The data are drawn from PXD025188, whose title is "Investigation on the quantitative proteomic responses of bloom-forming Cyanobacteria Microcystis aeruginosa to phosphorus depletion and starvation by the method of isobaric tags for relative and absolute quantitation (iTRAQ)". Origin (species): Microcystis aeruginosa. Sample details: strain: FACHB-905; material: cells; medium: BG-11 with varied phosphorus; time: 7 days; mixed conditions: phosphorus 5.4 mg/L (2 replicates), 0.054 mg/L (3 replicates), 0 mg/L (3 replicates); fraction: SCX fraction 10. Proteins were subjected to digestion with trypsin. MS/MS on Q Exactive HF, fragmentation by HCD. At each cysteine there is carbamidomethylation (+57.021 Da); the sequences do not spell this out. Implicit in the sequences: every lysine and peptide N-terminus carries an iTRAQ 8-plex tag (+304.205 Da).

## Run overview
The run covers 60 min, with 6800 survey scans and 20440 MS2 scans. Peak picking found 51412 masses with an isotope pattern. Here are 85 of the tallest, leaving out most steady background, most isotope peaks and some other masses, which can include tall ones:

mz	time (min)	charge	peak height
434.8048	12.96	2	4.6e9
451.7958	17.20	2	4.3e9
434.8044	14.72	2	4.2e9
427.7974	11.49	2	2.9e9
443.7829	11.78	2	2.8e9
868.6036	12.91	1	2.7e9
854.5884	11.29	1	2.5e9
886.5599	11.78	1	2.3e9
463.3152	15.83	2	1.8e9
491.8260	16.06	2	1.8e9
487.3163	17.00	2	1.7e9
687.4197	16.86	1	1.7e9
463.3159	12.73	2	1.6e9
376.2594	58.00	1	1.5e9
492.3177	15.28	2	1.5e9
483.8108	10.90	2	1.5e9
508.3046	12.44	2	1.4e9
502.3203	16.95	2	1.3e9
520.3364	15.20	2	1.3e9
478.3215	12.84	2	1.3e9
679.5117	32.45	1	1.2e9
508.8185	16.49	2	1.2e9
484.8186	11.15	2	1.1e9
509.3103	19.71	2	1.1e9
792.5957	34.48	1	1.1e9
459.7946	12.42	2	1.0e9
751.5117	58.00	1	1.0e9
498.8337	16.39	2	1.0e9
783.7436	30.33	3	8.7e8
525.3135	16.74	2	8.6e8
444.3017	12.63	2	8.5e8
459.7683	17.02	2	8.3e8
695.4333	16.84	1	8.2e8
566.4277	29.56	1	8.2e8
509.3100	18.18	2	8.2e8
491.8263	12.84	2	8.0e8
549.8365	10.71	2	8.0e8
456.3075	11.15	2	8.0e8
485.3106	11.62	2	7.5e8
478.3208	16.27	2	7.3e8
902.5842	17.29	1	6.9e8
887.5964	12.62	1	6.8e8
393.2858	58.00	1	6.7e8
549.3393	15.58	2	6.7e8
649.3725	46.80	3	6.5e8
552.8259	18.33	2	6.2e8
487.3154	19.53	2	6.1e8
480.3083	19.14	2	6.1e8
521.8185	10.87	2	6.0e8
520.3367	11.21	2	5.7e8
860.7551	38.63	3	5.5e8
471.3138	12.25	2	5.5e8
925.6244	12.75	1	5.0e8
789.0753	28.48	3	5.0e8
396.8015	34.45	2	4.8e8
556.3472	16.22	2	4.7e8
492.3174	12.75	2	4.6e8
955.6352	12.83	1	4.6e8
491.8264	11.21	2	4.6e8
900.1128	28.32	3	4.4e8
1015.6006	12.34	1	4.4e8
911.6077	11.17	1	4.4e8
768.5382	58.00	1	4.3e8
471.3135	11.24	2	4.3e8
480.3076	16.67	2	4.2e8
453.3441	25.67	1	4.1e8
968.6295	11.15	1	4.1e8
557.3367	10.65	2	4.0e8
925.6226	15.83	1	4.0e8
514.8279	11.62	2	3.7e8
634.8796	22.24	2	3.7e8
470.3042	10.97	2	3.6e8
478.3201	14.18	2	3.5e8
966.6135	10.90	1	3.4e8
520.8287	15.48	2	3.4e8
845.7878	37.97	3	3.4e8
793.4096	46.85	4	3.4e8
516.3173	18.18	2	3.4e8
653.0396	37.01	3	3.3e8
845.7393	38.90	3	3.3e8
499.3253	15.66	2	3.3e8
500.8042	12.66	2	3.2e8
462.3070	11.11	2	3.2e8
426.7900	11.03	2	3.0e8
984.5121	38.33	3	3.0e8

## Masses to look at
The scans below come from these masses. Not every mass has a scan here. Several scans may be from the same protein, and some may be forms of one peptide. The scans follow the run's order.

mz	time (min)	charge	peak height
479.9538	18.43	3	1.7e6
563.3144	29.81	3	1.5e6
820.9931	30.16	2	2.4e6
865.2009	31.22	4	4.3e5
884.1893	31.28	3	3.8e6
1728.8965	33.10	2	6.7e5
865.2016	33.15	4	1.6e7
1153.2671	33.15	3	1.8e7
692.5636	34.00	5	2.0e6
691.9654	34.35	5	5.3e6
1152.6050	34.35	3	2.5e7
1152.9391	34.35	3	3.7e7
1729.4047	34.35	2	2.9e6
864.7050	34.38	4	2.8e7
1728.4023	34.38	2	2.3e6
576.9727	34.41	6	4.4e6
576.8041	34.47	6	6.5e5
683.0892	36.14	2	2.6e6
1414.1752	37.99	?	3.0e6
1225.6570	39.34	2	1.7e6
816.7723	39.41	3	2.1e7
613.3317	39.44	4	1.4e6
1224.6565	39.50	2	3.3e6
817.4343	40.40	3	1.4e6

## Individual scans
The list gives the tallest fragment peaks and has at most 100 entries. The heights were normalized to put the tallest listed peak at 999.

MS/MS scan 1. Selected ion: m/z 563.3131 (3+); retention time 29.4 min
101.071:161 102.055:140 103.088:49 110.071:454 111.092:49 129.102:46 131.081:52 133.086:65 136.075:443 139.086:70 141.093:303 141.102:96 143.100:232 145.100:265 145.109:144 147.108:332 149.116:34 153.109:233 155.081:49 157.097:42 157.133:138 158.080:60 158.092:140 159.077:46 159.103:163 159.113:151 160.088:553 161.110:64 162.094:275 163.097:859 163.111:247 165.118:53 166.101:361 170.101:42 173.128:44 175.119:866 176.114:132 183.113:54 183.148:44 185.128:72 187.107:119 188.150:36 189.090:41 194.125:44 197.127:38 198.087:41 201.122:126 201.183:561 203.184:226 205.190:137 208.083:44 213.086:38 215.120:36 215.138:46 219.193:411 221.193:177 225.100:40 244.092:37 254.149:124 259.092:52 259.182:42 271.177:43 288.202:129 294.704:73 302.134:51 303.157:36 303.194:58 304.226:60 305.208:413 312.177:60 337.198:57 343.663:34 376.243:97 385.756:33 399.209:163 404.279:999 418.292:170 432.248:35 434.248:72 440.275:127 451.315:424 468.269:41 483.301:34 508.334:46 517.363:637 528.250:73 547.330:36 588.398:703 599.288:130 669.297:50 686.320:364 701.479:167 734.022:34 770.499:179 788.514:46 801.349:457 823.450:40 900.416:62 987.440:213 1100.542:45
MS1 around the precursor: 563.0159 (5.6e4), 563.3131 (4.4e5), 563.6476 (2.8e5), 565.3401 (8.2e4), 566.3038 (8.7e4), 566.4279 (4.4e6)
Suggested sequence: VIALSVDSAESHR, 99%
From: Peroxiredoxin (MAE_36510, B0JNP3)
Fragment annotation:
m/z 102.055: immonium E
m/z 110.071: immonium H
m/z 158.092: y1-NH3
m/z 175.119: y1
m/z 302.134: int. SVD
m/z 312.177: y2
m/z 343.663: y6++
m/z 399.209: y3
m/z 404.279: b1
m/z 517.363: b2
m/z 528.250: y4
m/z 588.398: b3
m/z 599.288: y5
m/z 669.297: y6-NH3
m/z 686.320: y6
m/z 701.479: b4
m/z 770.499: b5-H2O
m/z 788.514: b5
m/z 801.349: y7
m/z 900.416: y8
m/z 987.440: y9
m/z 1100.542: y10

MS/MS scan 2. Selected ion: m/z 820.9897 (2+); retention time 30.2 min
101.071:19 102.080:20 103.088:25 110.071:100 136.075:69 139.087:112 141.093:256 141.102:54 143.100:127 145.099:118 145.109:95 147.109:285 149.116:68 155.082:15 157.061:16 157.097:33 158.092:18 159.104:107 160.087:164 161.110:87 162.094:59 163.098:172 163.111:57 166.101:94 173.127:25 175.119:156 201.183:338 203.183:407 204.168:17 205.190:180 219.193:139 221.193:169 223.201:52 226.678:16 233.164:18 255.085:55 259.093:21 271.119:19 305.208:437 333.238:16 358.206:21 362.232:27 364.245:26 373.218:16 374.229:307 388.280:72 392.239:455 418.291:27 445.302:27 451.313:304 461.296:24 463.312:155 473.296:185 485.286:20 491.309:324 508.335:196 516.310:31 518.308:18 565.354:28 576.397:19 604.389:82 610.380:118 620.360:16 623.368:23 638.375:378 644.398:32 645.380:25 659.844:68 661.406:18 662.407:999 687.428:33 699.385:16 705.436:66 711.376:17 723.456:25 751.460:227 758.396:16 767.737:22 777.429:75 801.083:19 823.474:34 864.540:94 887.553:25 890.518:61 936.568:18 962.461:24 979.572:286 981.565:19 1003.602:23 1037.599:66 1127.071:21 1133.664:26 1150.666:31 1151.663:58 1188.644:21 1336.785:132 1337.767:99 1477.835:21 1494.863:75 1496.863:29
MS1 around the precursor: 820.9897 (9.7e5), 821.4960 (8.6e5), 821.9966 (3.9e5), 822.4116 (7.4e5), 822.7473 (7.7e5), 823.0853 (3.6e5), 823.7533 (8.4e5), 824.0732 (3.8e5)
Suggested sequence: SVFIIDPNK, 99%
From: Peroxiredoxin (MAE_36510, B0JNP3)
Fragment annotation:
m/z 305.208: intact tag
m/z 364.245: a1
m/z 392.239: b1
m/z 451.313: y1
m/z 463.312: a2
m/z 473.296: b2-H2O
m/z 491.309: b2
m/z 565.354: y2
m/z 610.380: a3
m/z 620.360: b3-H2O
m/z 638.375: b3
m/z 644.398: y3-H2O
m/z 645.380: y3-NH3
m/z 662.407: y3
m/z 751.460: b4
m/z 777.429: y4
m/z 864.540: b5
m/z 890.518: y5
m/z 979.572: b6
m/z 1003.602: y6
m/z 1150.666: y7

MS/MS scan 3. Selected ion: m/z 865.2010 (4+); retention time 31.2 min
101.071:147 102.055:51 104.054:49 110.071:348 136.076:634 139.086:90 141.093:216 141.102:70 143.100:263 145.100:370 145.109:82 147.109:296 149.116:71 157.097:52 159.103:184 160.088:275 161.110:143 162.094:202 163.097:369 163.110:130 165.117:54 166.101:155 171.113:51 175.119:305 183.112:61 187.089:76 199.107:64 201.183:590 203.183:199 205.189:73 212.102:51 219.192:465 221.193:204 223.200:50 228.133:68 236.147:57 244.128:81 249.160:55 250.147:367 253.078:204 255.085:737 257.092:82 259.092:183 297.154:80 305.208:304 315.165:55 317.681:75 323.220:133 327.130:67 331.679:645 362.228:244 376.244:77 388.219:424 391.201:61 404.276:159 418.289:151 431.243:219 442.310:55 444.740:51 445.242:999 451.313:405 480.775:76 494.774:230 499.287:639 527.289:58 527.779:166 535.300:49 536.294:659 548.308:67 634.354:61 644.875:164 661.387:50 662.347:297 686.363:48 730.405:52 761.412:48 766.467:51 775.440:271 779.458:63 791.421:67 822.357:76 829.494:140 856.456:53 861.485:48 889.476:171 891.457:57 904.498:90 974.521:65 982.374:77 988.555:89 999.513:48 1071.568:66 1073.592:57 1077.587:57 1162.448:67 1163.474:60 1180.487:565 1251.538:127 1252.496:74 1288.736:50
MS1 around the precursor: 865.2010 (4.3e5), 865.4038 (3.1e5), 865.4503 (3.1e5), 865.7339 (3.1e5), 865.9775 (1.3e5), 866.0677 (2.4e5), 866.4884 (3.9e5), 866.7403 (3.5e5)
Suggested sequence: GWINDIN(deam)ETQNTTVNYPIIADGDRK with an M+1 precursor, 15%; alternatively GWINDINETQN(deam)TTVNYPIIADGDRK with an M+1 precursor, 10%; alternatively GWINDINETQNTTVN(deam)YPIIADGDRK with an M+1 precursor, 10%; alternatively GWINDINETQNTTVNYPIIADGDRK with an M+2 precursor, 5%
The 1 Da shift has two readings: isotope or deamidation.
From: Peroxiredoxin (MAE_36510, B0JNP3), if the peptide is right
Fragment annotation for the leading candidate:
m/z 101.071: immonium Q
m/z 102.055: immonium E
m/z 136.076: immonium Y
m/z 305.208: intact tag
m/z 362.228: b1
m/z 451.313: y1
m/z 548.308: b2
m/z 644.875: y9++
m/z 661.387: b3
m/z 775.440: b4
m/z 779.458: y4
m/z 1288.736: y9

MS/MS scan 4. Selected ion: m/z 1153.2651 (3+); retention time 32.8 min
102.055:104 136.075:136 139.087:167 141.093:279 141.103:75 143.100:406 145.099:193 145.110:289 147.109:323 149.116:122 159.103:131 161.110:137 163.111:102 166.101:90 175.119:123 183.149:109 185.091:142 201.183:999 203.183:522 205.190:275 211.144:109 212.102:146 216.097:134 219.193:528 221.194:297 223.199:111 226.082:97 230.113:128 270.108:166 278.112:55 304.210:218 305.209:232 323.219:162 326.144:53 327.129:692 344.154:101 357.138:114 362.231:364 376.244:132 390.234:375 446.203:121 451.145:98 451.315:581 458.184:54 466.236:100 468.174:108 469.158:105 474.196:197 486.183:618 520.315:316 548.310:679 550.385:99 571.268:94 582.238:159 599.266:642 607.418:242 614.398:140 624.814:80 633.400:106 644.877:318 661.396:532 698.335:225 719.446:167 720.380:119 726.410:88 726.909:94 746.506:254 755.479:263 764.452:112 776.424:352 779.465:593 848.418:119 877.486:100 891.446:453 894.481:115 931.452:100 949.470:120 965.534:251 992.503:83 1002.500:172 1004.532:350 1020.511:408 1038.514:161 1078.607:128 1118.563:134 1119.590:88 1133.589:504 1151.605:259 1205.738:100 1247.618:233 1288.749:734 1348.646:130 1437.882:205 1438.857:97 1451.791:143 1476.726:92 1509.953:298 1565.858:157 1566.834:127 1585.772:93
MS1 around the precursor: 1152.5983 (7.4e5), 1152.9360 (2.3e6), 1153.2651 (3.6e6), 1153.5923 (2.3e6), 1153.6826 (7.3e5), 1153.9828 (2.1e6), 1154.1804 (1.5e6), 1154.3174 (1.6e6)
Suggested sequence: GWIN(deam)DINETQNTTVNYPIIADGDRK with an M+1 precursor, 65%; alternatively GWIN(deam)DINETQNTTVN(deam)YPIIADGDRK, 20%
From: Peroxiredoxin (MAE_36510, B0JNP3)
Fragment annotation for the leading candidate:
m/z 102.055: immonium E
m/z 136.075: immonium Y
m/z 304.210: y2++
m/z 305.209: intact tag
m/z 326.144: int. TQN-H2O
m/z 344.154: int. TQN
m/z 362.231: b1
m/z 390.234: y4++
m/z 451.315: y1
m/z 458.184: int. N(deam)DIN
m/z 520.315: a2
m/z 548.310: b2
m/z 607.418: y2
m/z 633.400: a3
m/z 644.877: y9++
m/z 661.396: b3
m/z 726.410: y10++
m/z 726.909: y10++ 13C
m/z 776.424: b4
m/z 779.465: y4
m/z 891.446: b5
m/z 894.481: y5
m/z 965.534: y6
m/z 1004.532: b6
m/z 1078.607: y7
m/z 1118.563: b7
m/z 1247.618: b8
m/z 1288.749: y9
m/z 1348.646: b9
m/z 1451.791: y10
m/z 1476.726: b10
m/z 1565.858: y11

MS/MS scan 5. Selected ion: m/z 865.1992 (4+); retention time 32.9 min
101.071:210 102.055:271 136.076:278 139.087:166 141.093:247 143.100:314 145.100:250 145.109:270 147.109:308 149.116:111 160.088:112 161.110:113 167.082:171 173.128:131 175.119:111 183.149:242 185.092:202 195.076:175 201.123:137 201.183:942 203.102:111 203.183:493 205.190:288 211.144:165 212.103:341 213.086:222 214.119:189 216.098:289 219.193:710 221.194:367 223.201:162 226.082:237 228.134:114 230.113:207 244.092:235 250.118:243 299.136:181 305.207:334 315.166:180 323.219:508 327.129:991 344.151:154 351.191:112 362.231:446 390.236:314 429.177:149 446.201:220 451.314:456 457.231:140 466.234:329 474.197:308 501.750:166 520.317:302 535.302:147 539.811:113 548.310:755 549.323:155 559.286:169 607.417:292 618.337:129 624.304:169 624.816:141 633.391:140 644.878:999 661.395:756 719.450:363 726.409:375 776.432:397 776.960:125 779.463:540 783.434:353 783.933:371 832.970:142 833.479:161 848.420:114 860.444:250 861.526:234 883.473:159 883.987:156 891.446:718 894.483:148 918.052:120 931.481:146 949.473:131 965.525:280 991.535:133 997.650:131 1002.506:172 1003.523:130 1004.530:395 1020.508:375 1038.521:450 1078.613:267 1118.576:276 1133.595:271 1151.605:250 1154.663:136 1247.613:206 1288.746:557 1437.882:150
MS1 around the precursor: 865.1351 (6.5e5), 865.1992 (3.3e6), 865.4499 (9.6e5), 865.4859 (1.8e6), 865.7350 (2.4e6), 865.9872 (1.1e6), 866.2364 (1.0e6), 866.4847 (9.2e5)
Suggested sequence: GWIN(deam)DINETQNTTVNYPIIADGDRK with an M+1 precursor, 55%; alternatively GWIN(deam)DINETQN(deam)TTVNYPIIADGDRK, 25%; alternatively GWIN(deam)DINETQ(deam)NTTVNYPIIADGDRK, 5%; alternatively GWIN(deam)DINETQNTTVN(deam)YPIIADGDRK, 5%
From: Peroxiredoxin (MAE_36510, B0JNP3)
Fragment annotation for the leading candidate:
m/z 101.071: immonium Q
m/z 102.055: immonium E
m/z 136.076: immonium Y
m/z 244.092: int. ADG
m/z 315.166: int. TVN
m/z 362.231: b1
m/z 390.236: y4++
m/z 451.314: y1
m/z 457.231: int. IN(deam)DI
m/z 520.317: a2
m/z 539.811: y7++
m/z 548.310: b2
m/z 607.417: y2
m/z 633.391: a3
m/z 644.878: y9++
m/z 661.395: b3
m/z 726.409: y10++
m/z 776.432: b4
m/z 779.463: y4
m/z 783.434: y11++
m/z 783.933: y11++ 13C
m/z 832.970: y12++
m/z 833.479: y12++ 13C
m/z 860.444: prec-H2O++++
m/z 891.446: b5
m/z 894.483: y5
m/z 965.525: y6
m/z 1004.530: b6
m/z 1078.613: y7
m/z 1118.576: b7
m/z 1247.613: b8
m/z 1288.746: y9

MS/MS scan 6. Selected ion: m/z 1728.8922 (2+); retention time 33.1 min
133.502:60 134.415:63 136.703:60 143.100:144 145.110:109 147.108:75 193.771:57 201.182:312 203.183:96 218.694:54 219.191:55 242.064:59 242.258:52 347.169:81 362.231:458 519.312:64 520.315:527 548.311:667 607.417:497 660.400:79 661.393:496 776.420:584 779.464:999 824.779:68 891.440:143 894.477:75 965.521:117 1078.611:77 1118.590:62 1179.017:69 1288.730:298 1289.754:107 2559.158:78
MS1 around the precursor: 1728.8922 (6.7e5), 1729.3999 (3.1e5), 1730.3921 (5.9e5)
Suggested sequence: GWIN(deam)DINETQNTTVNYPIIADGDRK, 99%
From: Peroxiredoxin (MAE_36510, B0JNP3)
Fragment annotation:
m/z 362.231: b1
m/z 520.315: a2
m/z 548.311: b2
m/z 607.417: y2
m/z 661.393: b3
m/z 776.420: b4
m/z 779.464: y4
m/z 891.440: b5
m/z 894.477: y5
m/z 965.521: y6
m/z 1078.611: y7
m/z 1288.730: y9

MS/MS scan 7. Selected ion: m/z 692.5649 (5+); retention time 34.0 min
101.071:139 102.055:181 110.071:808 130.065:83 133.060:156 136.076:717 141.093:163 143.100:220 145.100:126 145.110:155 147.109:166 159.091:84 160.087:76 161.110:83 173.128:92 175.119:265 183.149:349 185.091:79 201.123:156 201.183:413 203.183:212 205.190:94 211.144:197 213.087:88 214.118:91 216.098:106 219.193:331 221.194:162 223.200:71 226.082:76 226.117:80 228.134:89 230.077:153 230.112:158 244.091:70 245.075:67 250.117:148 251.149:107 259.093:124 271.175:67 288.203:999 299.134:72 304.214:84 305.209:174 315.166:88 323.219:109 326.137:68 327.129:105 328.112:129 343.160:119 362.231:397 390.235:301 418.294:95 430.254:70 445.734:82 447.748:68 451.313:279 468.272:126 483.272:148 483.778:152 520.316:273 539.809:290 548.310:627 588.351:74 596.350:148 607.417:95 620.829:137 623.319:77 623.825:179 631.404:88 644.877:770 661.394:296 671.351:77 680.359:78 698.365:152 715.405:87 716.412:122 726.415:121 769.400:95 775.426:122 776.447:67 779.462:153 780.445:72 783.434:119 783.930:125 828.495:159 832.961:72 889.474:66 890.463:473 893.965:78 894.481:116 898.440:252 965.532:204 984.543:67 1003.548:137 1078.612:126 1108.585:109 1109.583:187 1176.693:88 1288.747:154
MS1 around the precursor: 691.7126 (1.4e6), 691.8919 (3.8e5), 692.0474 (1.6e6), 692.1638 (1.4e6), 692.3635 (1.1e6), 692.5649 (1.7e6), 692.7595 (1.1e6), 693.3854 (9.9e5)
Suggested sequence: GWINDINETQNTTVNYPIIADGDRK with an M+3 precursor, 60%; alternatively GWINDINETQN(deam)TTVNYPIIADGDRK with an M+2 precursor, 25%; alternatively GWINDIN(deam)ETQNTTVNYPIIADGDRK with an M+2 precursor, 5%; alternatively GWINDINETQ(deam)NTTVNYPIIADGDRK with an M+2 precursor, 5%
The 1 Da shift has two readings: isotope or deamidation.
From: Peroxiredoxin (MAE_36510, B0JNP3)
Fragment annotation for the leading candidate:
m/z 101.071: immonium Q
m/z 102.055: immonium E
m/z 136.076: immonium Y
m/z 159.091: immonium W
m/z 244.091: int. ADG
m/z 304.214: y2++
m/z 305.209: intact tag
m/z 315.166: int. TVN
m/z 343.160: int. IND
m/z 362.231: b1
m/z 390.235: y4++
m/z 430.254: y9+++
m/z 447.748: y5++
m/z 451.313: y1
m/z 483.272: y6++
m/z 483.778: y6++ 13C
m/z 520.316: a2
m/z 539.809: y7++
m/z 548.310: b2
m/z 596.350: y8++
m/z 607.417: y2
m/z 644.877: y9++
m/z 661.394: b3
m/z 726.415: y10++
m/z 775.426: b4
m/z 779.462: y4
m/z 783.434: y11++
m/z 783.930: y11++ 13C
m/z 832.961: y12++
m/z 890.463: b5
m/z 894.481: y5
m/z 965.532: y6
m/z 1003.548: b6
m/z 1078.612: y7
m/z 1288.747: y9

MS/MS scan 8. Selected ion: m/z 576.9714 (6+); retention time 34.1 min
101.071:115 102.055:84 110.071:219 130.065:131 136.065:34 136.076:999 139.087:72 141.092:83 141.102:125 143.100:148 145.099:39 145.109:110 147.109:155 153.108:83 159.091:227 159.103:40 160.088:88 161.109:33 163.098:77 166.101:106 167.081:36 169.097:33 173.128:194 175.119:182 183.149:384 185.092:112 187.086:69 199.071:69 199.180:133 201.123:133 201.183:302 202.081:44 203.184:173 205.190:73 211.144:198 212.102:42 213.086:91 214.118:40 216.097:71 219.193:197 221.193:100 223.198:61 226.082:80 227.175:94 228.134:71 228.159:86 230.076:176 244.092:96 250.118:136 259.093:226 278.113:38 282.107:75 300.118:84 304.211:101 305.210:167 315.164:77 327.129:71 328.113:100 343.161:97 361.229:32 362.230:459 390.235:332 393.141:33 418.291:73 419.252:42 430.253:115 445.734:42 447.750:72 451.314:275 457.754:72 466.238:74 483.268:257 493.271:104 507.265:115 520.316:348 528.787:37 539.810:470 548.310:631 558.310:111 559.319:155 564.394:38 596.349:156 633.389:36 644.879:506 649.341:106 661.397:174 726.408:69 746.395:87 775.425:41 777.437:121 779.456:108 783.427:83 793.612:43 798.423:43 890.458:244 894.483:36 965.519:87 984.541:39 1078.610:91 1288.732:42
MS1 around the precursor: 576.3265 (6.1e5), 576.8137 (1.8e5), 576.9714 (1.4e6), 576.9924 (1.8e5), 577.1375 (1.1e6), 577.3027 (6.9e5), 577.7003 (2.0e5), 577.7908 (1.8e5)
Suggested sequence: GWINDINETQNTTVNYPIIADGDRK with an M+1 precursor, 65%; alternatively GWINDIN(deam)ETQNTTVNYPIIADGDRK, 15%; alternatively GWINDINETQN(deam)TTVNYPIIADGDRK, 15%
The 1 Da shift has two readings: isotope or deamidation.
From: Peroxiredoxin (MAE_36510, B0JNP3)
Fragment annotation for the leading candidate:
m/z 101.071: immonium Q
m/z 102.055: immonium E
m/z 136.076: immonium Y
m/z 159.091: immonium W
m/z 173.128: int. TV-CO
m/z 183.149: int. PI-CO
m/z 199.180: int. II-CO
m/z 201.123: int. TV
m/z 202.081: int. ND-CO
m/z 211.144: int. PI
m/z 214.118: int. VN
m/z 216.097: int. NT
m/z 226.082: int. NE-H2O
m/z 227.175: int. II
m/z 228.134: int. IN
m/z 230.076: int. ND
m/z 244.092: int. NE
m/z 250.118: int. NY-CO
m/z 278.113: int. NY
m/z 304.211: y2++
m/z 305.210: intact tag
m/z 315.164: int. TVN
m/z 343.161: int. IND
m/z 362.230: b1
m/z 390.235: y4++
m/z 430.253: y9+++
m/z 447.750: y5++
m/z 451.314: y1
m/z 483.268: y6++
m/z 520.316: a2
m/z 539.810: y7++
m/z 548.310: b2
m/z 596.349: y8++
m/z 633.389: a3
m/z 644.879: y9++
m/z 661.397: b3
m/z 726.408: y10++
m/z 775.425: b4
m/z 779.456: y4
m/z 783.427: y11++
m/z 890.458: b5
m/z 894.483: y5
m/z 965.519: y6
m/z 1078.610: y7
m/z 1288.732: y9

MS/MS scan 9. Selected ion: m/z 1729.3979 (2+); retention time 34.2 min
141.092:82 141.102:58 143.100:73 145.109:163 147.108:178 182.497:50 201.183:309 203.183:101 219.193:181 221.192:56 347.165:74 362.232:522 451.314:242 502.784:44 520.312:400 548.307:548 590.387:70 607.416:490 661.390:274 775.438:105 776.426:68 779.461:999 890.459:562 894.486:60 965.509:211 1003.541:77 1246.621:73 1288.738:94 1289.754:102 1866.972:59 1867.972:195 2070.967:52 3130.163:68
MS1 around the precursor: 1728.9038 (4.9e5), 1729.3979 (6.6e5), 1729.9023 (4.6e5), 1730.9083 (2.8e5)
Suggested sequence: GWINDINETQNTTVN(deam)YPIIADGDRK with an M+1 precursor, 35%; alternatively GWINDINETQNTTVNYPIIADGDRK with an M+2 precursor, 35%; alternatively GWINDINETQN(deam)TTVNYPIIADGDRK with an M+1 precursor, 10%; alternatively GWINDINETQ(deam)NTTVNYPIIADGDRK with an M+1 precursor, 5%
The 1 Da shift has two readings: isotope or deamidation.
From: Peroxiredoxin (MAE_36510, B0JNP3)
Fragment annotation for the leading candidate:
m/z 362.232: b1
m/z 451.314: y1
m/z 520.312: a2
m/z 548.307: b2
m/z 590.387: y2-NH3
m/z 607.416: y2
m/z 661.390: b3
m/z 775.438: b4
m/z 779.461: y4
m/z 890.459: b5
m/z 894.486: y5
m/z 1003.541: b6
m/z 1246.621: b8
m/z 1288.738: y9
m/z 1867.972: y14

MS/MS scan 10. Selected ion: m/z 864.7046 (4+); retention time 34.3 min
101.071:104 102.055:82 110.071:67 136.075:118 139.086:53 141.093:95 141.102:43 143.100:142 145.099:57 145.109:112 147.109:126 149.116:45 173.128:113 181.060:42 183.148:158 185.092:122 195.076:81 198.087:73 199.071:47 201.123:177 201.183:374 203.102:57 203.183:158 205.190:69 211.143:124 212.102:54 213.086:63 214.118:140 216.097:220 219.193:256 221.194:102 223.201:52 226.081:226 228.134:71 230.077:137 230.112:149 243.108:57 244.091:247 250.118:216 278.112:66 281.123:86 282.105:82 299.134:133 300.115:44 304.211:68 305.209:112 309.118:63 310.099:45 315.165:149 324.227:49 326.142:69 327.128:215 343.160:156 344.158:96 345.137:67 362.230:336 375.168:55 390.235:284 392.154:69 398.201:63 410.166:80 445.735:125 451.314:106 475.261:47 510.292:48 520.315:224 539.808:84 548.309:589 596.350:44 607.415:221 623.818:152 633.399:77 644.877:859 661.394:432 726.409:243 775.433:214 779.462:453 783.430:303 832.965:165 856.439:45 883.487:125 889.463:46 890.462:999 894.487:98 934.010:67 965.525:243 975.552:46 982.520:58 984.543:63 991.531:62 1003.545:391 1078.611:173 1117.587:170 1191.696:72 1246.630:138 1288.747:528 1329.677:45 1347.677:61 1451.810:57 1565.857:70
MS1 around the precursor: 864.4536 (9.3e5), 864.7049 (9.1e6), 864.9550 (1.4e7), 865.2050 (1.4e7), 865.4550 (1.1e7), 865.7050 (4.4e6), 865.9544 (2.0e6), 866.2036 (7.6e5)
Compared with scan 6, this peptide measures about 0.98 Da lighter. Shared peaks include that scan's b2, b3, y2, y4, y5, y6, y7 and y9. Moved by the same mass: scan 6's b4 to 775.433, b5 to 890.462.
Suggested sequence: GWINDINETQNTTVNYPIIADGDRK, 99%
From: Peroxiredoxin (MAE_36510, B0JNP3)
Fragment annotation:
m/z 101.071: immonium Q
m/z 102.055: immonium E
m/z 136.075: immonium Y
m/z 173.128: int. TV-CO
m/z 183.148: int. PI-CO
m/z 185.092: int. TT-H2O
m/z 198.087: int. NT-H2O
m/z 201.123: int. TV
m/z 203.102: int. TT
m/z 211.143: int. PI
m/z 212.102: int. TQ-H2O
m/z 214.118: int. VN
m/z 216.097: int. NT
m/z 226.081: int. NE-H2O
m/z 228.134: int. IN
m/z 230.077: int. ND
m/z 230.112: int. TQ
m/z 243.108: int. QN
m/z 244.091: int. NE
m/z 250.118: int. NY-CO
m/z 278.112: int. NY
m/z 304.211: y2++
m/z 305.209: intact tag
m/z 315.165: int. TVN
m/z 324.227: int. PII
m/z 327.128: int. NET-H2O
m/z 343.160: int. IND
m/z 345.137: int. NET
m/z 362.230: b1
m/z 390.235: y4++
m/z 451.314: y1
m/z 510.292: int. PIIAD
m/z 520.315: a2
m/z 539.808: y7++
m/z 548.309: b2
m/z 596.350: y8++
m/z 607.415: y2
m/z 633.399: a3
m/z 644.877: y9++
m/z 661.394: b3
m/z 726.409: y10++
m/z 775.433: b4
m/z 779.462: y4
m/z 783.430: y11++
m/z 832.965: y12++
m/z 883.487: y13++
m/z 890.462: b5
m/z 894.487: y5
m/z 934.010: y14++
m/z 965.525: y6
m/z 975.552: a6
m/z 982.520: y15-NH3++
m/z 1003.545: b6
m/z 1078.611: y7
m/z 1117.587: b7
m/z 1191.696: y8
m/z 1246.630: b8
m/z 1288.747: y9
m/z 1329.677: b9-H2O
m/z 1347.677: b9
m/z 1451.810: y10
m/z 1565.857: y11

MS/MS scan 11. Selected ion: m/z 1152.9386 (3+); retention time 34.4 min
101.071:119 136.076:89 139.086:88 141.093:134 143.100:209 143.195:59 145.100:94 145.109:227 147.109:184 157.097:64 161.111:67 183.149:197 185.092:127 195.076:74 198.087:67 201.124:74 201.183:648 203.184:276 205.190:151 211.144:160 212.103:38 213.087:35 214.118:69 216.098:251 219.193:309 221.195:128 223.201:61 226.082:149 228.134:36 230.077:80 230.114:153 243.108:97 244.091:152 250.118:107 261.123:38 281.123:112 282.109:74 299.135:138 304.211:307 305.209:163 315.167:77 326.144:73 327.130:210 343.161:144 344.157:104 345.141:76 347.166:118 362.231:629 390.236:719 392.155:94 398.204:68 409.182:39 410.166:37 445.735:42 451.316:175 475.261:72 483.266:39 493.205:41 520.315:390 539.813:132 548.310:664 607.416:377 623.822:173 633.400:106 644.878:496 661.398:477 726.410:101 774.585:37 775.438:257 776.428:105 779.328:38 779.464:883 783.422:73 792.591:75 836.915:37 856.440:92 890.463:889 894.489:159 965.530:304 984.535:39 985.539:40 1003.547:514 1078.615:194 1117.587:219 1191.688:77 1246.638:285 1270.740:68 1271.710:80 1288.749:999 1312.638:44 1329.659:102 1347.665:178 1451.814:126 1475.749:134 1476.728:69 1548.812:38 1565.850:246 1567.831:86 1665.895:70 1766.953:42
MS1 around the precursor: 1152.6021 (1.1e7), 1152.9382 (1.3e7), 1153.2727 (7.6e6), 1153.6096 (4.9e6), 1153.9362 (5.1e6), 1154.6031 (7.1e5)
Suggested sequence: GWINDINETQNTTVNYPIIADGDRK with an M+1 precursor, 90%
From: Peroxiredoxin (MAE_36510, B0JNP3)
Fragment annotation:
m/z 101.071: immonium Q
m/z 136.076: immonium Y
m/z 183.149: int. PI-CO
m/z 198.087: int. NT-H2O
m/z 201.124: int. TV
m/z 211.144: int. PI
m/z 212.103: int. TQ-H2O
m/z 214.118: int. VN
m/z 216.098: int. NT
m/z 226.082: int. NE-H2O
m/z 228.134: int. IN
m/z 230.077: int. ND
m/z 230.114: int. TQ
m/z 243.108: int. QN
m/z 244.091: int. NE
m/z 261.123: int. YP
m/z 304.211: y2++
m/z 305.209: intact tag
m/z 315.167: int. TVN
m/z 326.144: int. TQN-H2O
m/z 327.130: int. NET-H2O
m/z 343.161: int. IND
m/z 344.157: int. TQN
m/z 345.141: int. NET
m/z 362.231: b1
m/z 390.236: y4++
m/z 451.316: y1
m/z 483.266: y6++
m/z 520.315: a2
m/z 539.813: y7++
m/z 548.310: b2
m/z 607.416: y2
m/z 633.400: a3
m/z 644.878: y9++
m/z 661.398: b3
m/z 726.410: y10++
m/z 775.438: b4
m/z 779.464: y4
m/z 783.422: y11++
m/z 890.463: b5
m/z 894.489: y5
m/z 965.530: y6
m/z 985.539: b6-H2O
m/z 1003.547: b6
m/z 1078.615: y7
m/z 1117.587: b7
m/z 1191.688: y8
m/z 1246.638: b8
m/z 1270.740: y9-H2O
m/z 1271.710: y9-NH3
m/z 1288.749: y9
m/z 1329.659: b9-H2O
m/z 1347.665: b9
m/z 1451.814: y10
m/z 1475.749: b10
m/z 1548.812: y11-NH3
m/z 1565.850: y11

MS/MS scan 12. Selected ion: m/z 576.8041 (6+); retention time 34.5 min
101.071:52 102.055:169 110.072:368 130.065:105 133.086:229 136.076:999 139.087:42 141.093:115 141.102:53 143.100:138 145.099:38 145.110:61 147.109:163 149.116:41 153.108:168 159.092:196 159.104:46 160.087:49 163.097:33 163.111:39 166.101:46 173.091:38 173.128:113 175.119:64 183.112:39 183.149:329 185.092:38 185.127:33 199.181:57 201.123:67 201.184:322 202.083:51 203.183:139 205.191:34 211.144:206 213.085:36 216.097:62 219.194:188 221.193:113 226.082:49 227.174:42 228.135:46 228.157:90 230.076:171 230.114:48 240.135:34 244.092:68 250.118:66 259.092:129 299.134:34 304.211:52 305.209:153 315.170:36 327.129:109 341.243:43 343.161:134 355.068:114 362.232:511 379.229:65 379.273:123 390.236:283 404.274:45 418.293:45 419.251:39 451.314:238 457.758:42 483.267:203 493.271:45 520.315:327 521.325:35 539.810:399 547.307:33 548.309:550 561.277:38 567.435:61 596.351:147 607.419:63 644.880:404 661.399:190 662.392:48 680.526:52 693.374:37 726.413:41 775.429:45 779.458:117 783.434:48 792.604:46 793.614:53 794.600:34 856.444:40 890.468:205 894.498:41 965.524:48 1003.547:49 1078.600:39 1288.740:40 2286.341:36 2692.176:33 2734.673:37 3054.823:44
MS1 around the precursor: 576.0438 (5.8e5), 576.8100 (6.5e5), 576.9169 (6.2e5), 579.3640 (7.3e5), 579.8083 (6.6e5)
The same neutral mass as scan 10, in a different charge state and at about the same time. Recurring here: scan 10's y6, y7, y7++, y8++, y9, y9++, y10++ and y11++.
Suggested sequence: GWINDINETQNTTVNYPIIADGDRK, 99%
From: Peroxiredoxin (MAE_36510, B0JNP3)
Fragment annotation:
m/z 101.071: immonium Q
m/z 102.055: immonium E
m/z 136.076: immonium Y
m/z 159.092: immonium W
m/z 173.128: int. TV-CO
m/z 183.112: int. TV-H2O
m/z 183.149: int. PI-CO
m/z 185.127: int. IA
m/z 199.181: int. II-CO
m/z 201.123: int. TV
m/z 202.083: int. ND-CO
m/z 211.144: int. PI
m/z 216.097: int. NT
m/z 226.082: int. NE-H2O
m/z 227.174: int. II
m/z 228.135: int. IN
m/z 230.076: int. ND
m/z 230.114: int. TQ
m/z 244.092: int. NE
m/z 304.211: y2++
m/z 305.209: intact tag
m/z 343.161: int. IND
m/z 362.232: b1
m/z 390.236: y4++
m/z 451.314: y1
m/z 483.267: y6++
m/z 520.315: a2
m/z 539.810: y7++
m/z 548.309: b2
m/z 596.351: y8++
m/z 607.419: y2
m/z 644.880: y9++
m/z 661.399: b3
m/z 726.413: y10++
m/z 775.429: b4
m/z 779.458: y4
m/z 783.434: y11++
m/z 890.468: b5
m/z 894.498: y5
m/z 965.524: y6
m/z 1003.547: b6
m/z 1078.600: y7
m/z 1288.740: y9

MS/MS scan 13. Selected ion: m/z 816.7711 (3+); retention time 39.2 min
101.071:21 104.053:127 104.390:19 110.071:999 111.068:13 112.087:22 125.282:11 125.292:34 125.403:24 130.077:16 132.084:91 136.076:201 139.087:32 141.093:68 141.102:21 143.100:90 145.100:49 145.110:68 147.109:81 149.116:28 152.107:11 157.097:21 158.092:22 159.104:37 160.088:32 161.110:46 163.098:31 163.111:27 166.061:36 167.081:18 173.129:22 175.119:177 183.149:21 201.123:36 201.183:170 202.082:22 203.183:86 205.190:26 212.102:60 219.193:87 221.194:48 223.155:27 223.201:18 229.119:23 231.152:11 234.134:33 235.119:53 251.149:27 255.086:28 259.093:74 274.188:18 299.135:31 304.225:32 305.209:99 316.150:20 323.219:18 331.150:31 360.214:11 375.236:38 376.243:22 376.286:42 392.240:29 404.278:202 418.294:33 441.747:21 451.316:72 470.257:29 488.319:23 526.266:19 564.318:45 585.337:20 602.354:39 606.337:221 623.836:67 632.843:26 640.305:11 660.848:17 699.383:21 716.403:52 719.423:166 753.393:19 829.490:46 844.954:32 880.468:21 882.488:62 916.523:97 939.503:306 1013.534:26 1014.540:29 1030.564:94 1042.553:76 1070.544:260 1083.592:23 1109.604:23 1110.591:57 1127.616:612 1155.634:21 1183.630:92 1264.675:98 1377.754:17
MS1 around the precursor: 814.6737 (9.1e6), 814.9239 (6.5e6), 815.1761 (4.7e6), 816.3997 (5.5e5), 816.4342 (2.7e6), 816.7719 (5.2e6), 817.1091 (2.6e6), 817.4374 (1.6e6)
Suggested sequence: VSDLYGMIHPNSLNNLTVR with an M+1 precursor, 99%
From: Peroxiredoxin (MAE_36510, B0JNP3)
Fragment annotation:
m/z 104.053: immonium M
m/z 110.071: immonium H
m/z 112.087: immonium R-NH3
m/z 136.076: immonium Y
m/z 158.092: y1-NH3
m/z 173.129: int. SL-CO
m/z 175.119: y1
m/z 201.123: int. SL
m/z 202.082: int. NS
m/z 212.102: int. PN
m/z 223.155: int. IH-CO
m/z 229.119: int. DL
m/z 235.119: int. HP
m/z 251.149: int. IH
m/z 274.188: y2
m/z 299.135: int. PNS
m/z 316.150: int. SDL
m/z 375.236: y3
m/z 376.286: a1
m/z 404.278: b1
m/z 488.319: y4
m/z 526.266: int. PNSLN
m/z 564.318: y10++
m/z 585.337: y5-NH3
m/z 602.354: y5
m/z 606.337: b3
m/z 623.836: y11-H2O++
m/z 632.843: y11++
m/z 640.305: int. PNSLNN
m/z 660.848: b9++
m/z 699.383: y6-NH3
m/z 716.403: y6
m/z 719.423: b4
m/z 829.490: y7
m/z 882.488: b5
m/z 916.523: y8
m/z 939.503: b6
m/z 1013.534: y9-NH3
m/z 1014.540: y9-NH3 13C
m/z 1030.564: y9
m/z 1042.553: a7
m/z 1070.544: b7
m/z 1109.604: y10-H2O
m/z 1110.591: y10-NH3
m/z 1127.616: y10
m/z 1155.634: a8
m/z 1183.630: b8
m/z 1264.675: y11
m/z 1377.754: y12

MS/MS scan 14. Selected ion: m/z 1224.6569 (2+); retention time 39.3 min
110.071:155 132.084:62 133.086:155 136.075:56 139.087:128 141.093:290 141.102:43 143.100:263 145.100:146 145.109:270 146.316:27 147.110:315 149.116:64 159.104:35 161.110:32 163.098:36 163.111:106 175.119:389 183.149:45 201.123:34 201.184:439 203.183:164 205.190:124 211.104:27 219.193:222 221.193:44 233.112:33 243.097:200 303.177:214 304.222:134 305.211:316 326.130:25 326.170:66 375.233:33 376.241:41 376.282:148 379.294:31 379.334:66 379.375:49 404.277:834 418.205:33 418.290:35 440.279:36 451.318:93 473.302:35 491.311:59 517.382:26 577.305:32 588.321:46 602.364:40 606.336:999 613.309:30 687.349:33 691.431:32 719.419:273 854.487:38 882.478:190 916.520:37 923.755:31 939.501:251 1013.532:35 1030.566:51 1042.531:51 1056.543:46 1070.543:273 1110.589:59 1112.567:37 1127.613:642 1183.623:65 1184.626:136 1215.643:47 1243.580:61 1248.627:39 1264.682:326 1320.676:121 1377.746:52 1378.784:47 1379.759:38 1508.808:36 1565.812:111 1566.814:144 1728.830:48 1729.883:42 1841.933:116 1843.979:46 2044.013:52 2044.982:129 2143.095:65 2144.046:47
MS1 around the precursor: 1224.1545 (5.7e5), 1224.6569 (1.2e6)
Suggested sequence: VSDLYGMIHPNSLNNLTVR with an M+1 precursor, 99%
From: Peroxiredoxin (MAE_36510, B0JNP3)
Fragment annotation:
m/z 110.071: immonium H
m/z 136.075: immonium Y
m/z 175.119: y1
m/z 201.123: int. SL
m/z 305.211: intact tag
m/z 375.233: y3
m/z 376.282: a1
m/z 404.277: b1
m/z 473.302: b2-H2O
m/z 491.311: b2
m/z 588.321: b3-H2O
m/z 602.364: y5
m/z 606.336: b3
m/z 719.419: b4
m/z 854.487: a5
m/z 882.478: b5
m/z 916.520: y8
m/z 939.501: b6
m/z 1013.532: y9-NH3
m/z 1030.566: y9
m/z 1070.543: b7
m/z 1110.589: y10-NH3
m/z 1127.613: y10
m/z 1183.623: b8
m/z 1184.626: b8 13C
m/z 1215.643: prec-NH3++
m/z 1264.682: y11
m/z 1320.676: b9
m/z 1377.746: y12
m/z 1508.808: y13
m/z 1565.812: y14
m/z 1566.814: y14 13C
m/z 1841.933: y16
m/z 2044.013: y18

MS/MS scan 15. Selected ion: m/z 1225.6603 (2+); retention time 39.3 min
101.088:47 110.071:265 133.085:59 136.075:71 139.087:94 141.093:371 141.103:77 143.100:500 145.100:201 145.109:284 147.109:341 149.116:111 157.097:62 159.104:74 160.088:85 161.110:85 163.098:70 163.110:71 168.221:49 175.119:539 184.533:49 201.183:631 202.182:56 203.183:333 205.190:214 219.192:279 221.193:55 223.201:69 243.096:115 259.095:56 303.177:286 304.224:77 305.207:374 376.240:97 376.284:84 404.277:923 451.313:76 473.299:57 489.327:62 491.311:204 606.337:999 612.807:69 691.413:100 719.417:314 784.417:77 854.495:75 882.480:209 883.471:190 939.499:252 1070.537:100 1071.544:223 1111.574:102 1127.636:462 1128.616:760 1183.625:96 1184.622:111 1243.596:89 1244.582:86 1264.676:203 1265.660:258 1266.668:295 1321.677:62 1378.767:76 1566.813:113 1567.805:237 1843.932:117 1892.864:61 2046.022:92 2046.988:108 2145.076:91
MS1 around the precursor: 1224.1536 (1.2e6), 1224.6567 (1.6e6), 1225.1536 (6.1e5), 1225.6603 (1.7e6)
Suggested sequence: VSDLYGMIHPNSLNNLTVR with an M+3 precursor, 70%; alternatively VSDLYGMIHPN(deam)SLNNLTVR with an M+2 precursor, 10%; alternatively VSDLYGMIHPNSLNN(deam)LTVR with an M+2 precursor, 10%; alternatively VSDLYGMIHPNSLN(deam)NLTVR with an M+2 precursor, 10%
The 1 Da shift has two readings: isotope or deamidation.
From: Peroxiredoxin (MAE_36510, B0JNP3)
Fragment annotation for the leading candidate:
m/z 110.071: immonium H
m/z 136.075: immonium Y
m/z 175.119: y1
m/z 376.284: a1
m/z 404.277: b1
m/z 473.299: b2-H2O
m/z 491.311: b2
m/z 606.337: b3
m/z 719.417: b4
m/z 882.480: b5
m/z 939.499: b6
m/z 1070.537: b7
m/z 1071.544: b7 13C
m/z 1183.625: b8
m/z 1184.622: b8 13C
m/z 1264.676: y11

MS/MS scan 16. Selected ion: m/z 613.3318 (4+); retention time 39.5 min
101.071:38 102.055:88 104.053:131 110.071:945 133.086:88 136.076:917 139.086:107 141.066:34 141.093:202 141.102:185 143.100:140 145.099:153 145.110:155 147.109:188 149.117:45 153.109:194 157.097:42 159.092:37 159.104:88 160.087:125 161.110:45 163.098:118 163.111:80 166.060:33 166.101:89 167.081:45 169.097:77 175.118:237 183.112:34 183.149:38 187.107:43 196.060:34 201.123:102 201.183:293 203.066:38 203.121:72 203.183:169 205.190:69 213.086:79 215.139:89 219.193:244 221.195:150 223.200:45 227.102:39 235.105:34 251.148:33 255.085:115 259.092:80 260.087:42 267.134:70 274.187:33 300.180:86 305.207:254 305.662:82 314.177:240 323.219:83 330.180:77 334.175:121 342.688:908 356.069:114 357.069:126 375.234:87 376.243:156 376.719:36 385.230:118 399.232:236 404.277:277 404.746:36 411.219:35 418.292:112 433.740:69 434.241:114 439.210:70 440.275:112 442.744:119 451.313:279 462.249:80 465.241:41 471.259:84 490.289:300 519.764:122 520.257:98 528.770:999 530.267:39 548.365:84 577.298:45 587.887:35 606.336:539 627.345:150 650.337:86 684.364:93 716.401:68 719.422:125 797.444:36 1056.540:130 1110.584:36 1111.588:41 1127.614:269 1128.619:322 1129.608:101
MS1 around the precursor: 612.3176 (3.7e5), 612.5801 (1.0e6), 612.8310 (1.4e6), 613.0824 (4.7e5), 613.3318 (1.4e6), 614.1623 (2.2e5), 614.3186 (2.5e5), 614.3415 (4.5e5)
Suggested sequence: VSDLYGMIHPNSLNNLTVR with an M+3 precursor, 80%
From: Peroxiredoxin (MAE_36510, B0JNP3), if the peptide is right
Fragment annotation:
m/z 104.053: immonium M
m/z 110.071: immonium H
m/z 136.076: immonium Y
m/z 175.118: y1
m/z 274.187: y2
m/z 334.175: int. LYG
m/z 375.234: y3
m/z 404.277: b1
m/z 439.210: int. GMIH
m/z 606.336: b3
m/z 716.401: y6
m/z 719.422: b4
m/z 1110.584: y10-NH3
m/z 1111.588: y10-NH3 13C
m/z 1127.614: y10
m/z 1128.619: y10 13C

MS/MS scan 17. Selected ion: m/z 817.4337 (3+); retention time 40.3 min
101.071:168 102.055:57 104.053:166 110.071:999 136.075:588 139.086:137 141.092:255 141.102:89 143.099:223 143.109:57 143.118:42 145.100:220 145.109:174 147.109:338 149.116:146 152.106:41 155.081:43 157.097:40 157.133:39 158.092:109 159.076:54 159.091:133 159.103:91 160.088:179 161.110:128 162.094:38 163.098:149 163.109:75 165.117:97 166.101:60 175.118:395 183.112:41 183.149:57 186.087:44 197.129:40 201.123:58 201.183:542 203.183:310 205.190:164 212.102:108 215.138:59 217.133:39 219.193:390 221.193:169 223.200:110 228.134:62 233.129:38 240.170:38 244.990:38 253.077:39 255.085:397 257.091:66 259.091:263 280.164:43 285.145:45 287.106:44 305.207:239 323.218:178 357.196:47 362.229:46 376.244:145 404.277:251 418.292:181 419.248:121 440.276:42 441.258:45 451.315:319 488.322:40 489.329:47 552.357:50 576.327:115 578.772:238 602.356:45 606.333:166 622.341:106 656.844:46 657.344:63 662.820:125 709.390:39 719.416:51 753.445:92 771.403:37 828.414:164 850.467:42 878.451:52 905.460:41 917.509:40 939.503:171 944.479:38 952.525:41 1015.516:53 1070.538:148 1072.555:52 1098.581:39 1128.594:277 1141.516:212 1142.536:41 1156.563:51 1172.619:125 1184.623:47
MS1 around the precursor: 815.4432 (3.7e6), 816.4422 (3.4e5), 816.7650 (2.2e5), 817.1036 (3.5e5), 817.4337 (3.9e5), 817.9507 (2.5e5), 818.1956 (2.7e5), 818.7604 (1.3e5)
Suggested sequence: VSDLYGMIHPNSLN(deam)NLTVR with an M+2 precursor, 50%
From: Peroxiredoxin (MAE_36510, B0JNP3), if the peptide is right
Fragment annotation:
m/z 104.053: immonium M
m/z 110.071: immonium H
m/z 136.075: immonium Y
m/z 158.092: y1-NH3
m/z 175.118: y1
m/z 404.277: b1
m/z 488.322: y4
m/z 602.356: y5
m/z 606.333: b3
m/z 709.390: b10++
m/z 719.416: b4
m/z 917.509: y8
m/z 939.503: b6
m/z 1070.538: b7
m/z 1128.594: y10

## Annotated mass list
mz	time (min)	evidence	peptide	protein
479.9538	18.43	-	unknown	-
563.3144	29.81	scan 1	VIALSVDSAESHR	Peroxiredoxin (B0JNP3)
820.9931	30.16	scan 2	SVFIIDPNK	Peroxiredoxin (B0JNP3)
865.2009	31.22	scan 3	GWINDIN(deam)ETQNTTVNYPIIADGDRK with an M+1 precursor (only a guess)	Peroxiredoxin (B0JNP3), if the peptide is right
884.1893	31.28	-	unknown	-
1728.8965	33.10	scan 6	GWIN(deam)DINETQNTTVNYPIIADGDRK	Peroxiredoxin (B0JNP3)
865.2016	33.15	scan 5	GWIN(deam)DINETQNTTVNYPIIADGDRK with an M+1 precursor (modification uncertain)	Peroxiredoxin (B0JNP3)
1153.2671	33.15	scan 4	GWIN(deam)DINETQNTTVNYPIIADGDRK with an M+1 precursor (modification uncertain)	Peroxiredoxin (B0JNP3)
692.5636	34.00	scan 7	GWINDINETQNTTVNYPIIADGDRK with an M+3 precursor (uncertain)	Peroxiredoxin (B0JNP3)
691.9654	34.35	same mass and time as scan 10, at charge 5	GWINDINETQNTTVNYPIIADGDRK	Peroxiredoxin (B0JNP3)
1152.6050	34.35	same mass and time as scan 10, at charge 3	GWINDINETQNTTVNYPIIADGDRK	Peroxiredoxin (B0JNP3)
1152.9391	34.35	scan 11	GWINDINETQNTTVNYPIIADGDRK with an M+1 precursor	Peroxiredoxin (B0JNP3)
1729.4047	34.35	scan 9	GWINDINETQNTTVN(deam)YPIIADGDRK with an M+1 precursor (uncertain)	Peroxiredoxin (B0JNP3)
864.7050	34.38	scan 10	GWINDINETQNTTVNYPIIADGDRK	Peroxiredoxin (B0JNP3)
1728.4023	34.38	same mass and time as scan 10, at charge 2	GWINDINETQNTTVNYPIIADGDRK	Peroxiredoxin (B0JNP3)
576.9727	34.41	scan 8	GWINDINETQNTTVNYPIIADGDRK with an M+1 precursor (uncertain)	Peroxiredoxin (B0JNP3)
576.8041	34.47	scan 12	GWINDINETQNTTVNYPIIADGDRK	Peroxiredoxin (B0JNP3)
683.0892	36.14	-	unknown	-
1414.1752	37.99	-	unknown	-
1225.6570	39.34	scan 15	VSDLYGMIHPNSLNNLTVR with an M+3 precursor (uncertain)	Peroxiredoxin (B0JNP3)
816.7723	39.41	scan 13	VSDLYGMIHPNSLNNLTVR with an M+1 precursor	Peroxiredoxin (B0JNP3)
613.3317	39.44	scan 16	VSDLYGMIHPNSLNNLTVR with an M+3 precursor (uncertain)	Peroxiredoxin (B0JNP3), if the peptide is right
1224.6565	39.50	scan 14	VSDLYGMIHPNSLNNLTVR with an M+1 precursor	Peroxiredoxin (B0JNP3)
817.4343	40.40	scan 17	VSDLYGMIHPNSLN(deam)NLTVR with an M+2 precursor (only a guess)	Peroxiredoxin (B0JNP3), if the peptide is right

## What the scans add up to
- Scans 1, 2, 4, 5, 6, 7, 8, 9, 10, 11, 12, 13, 14 and 15: 4 peptides of Peroxiredoxin (MAE_36510, B0JNP3). These scans cover residues 66-131 of its 211 residues. Scans 3, 16 and 17 may belong here too.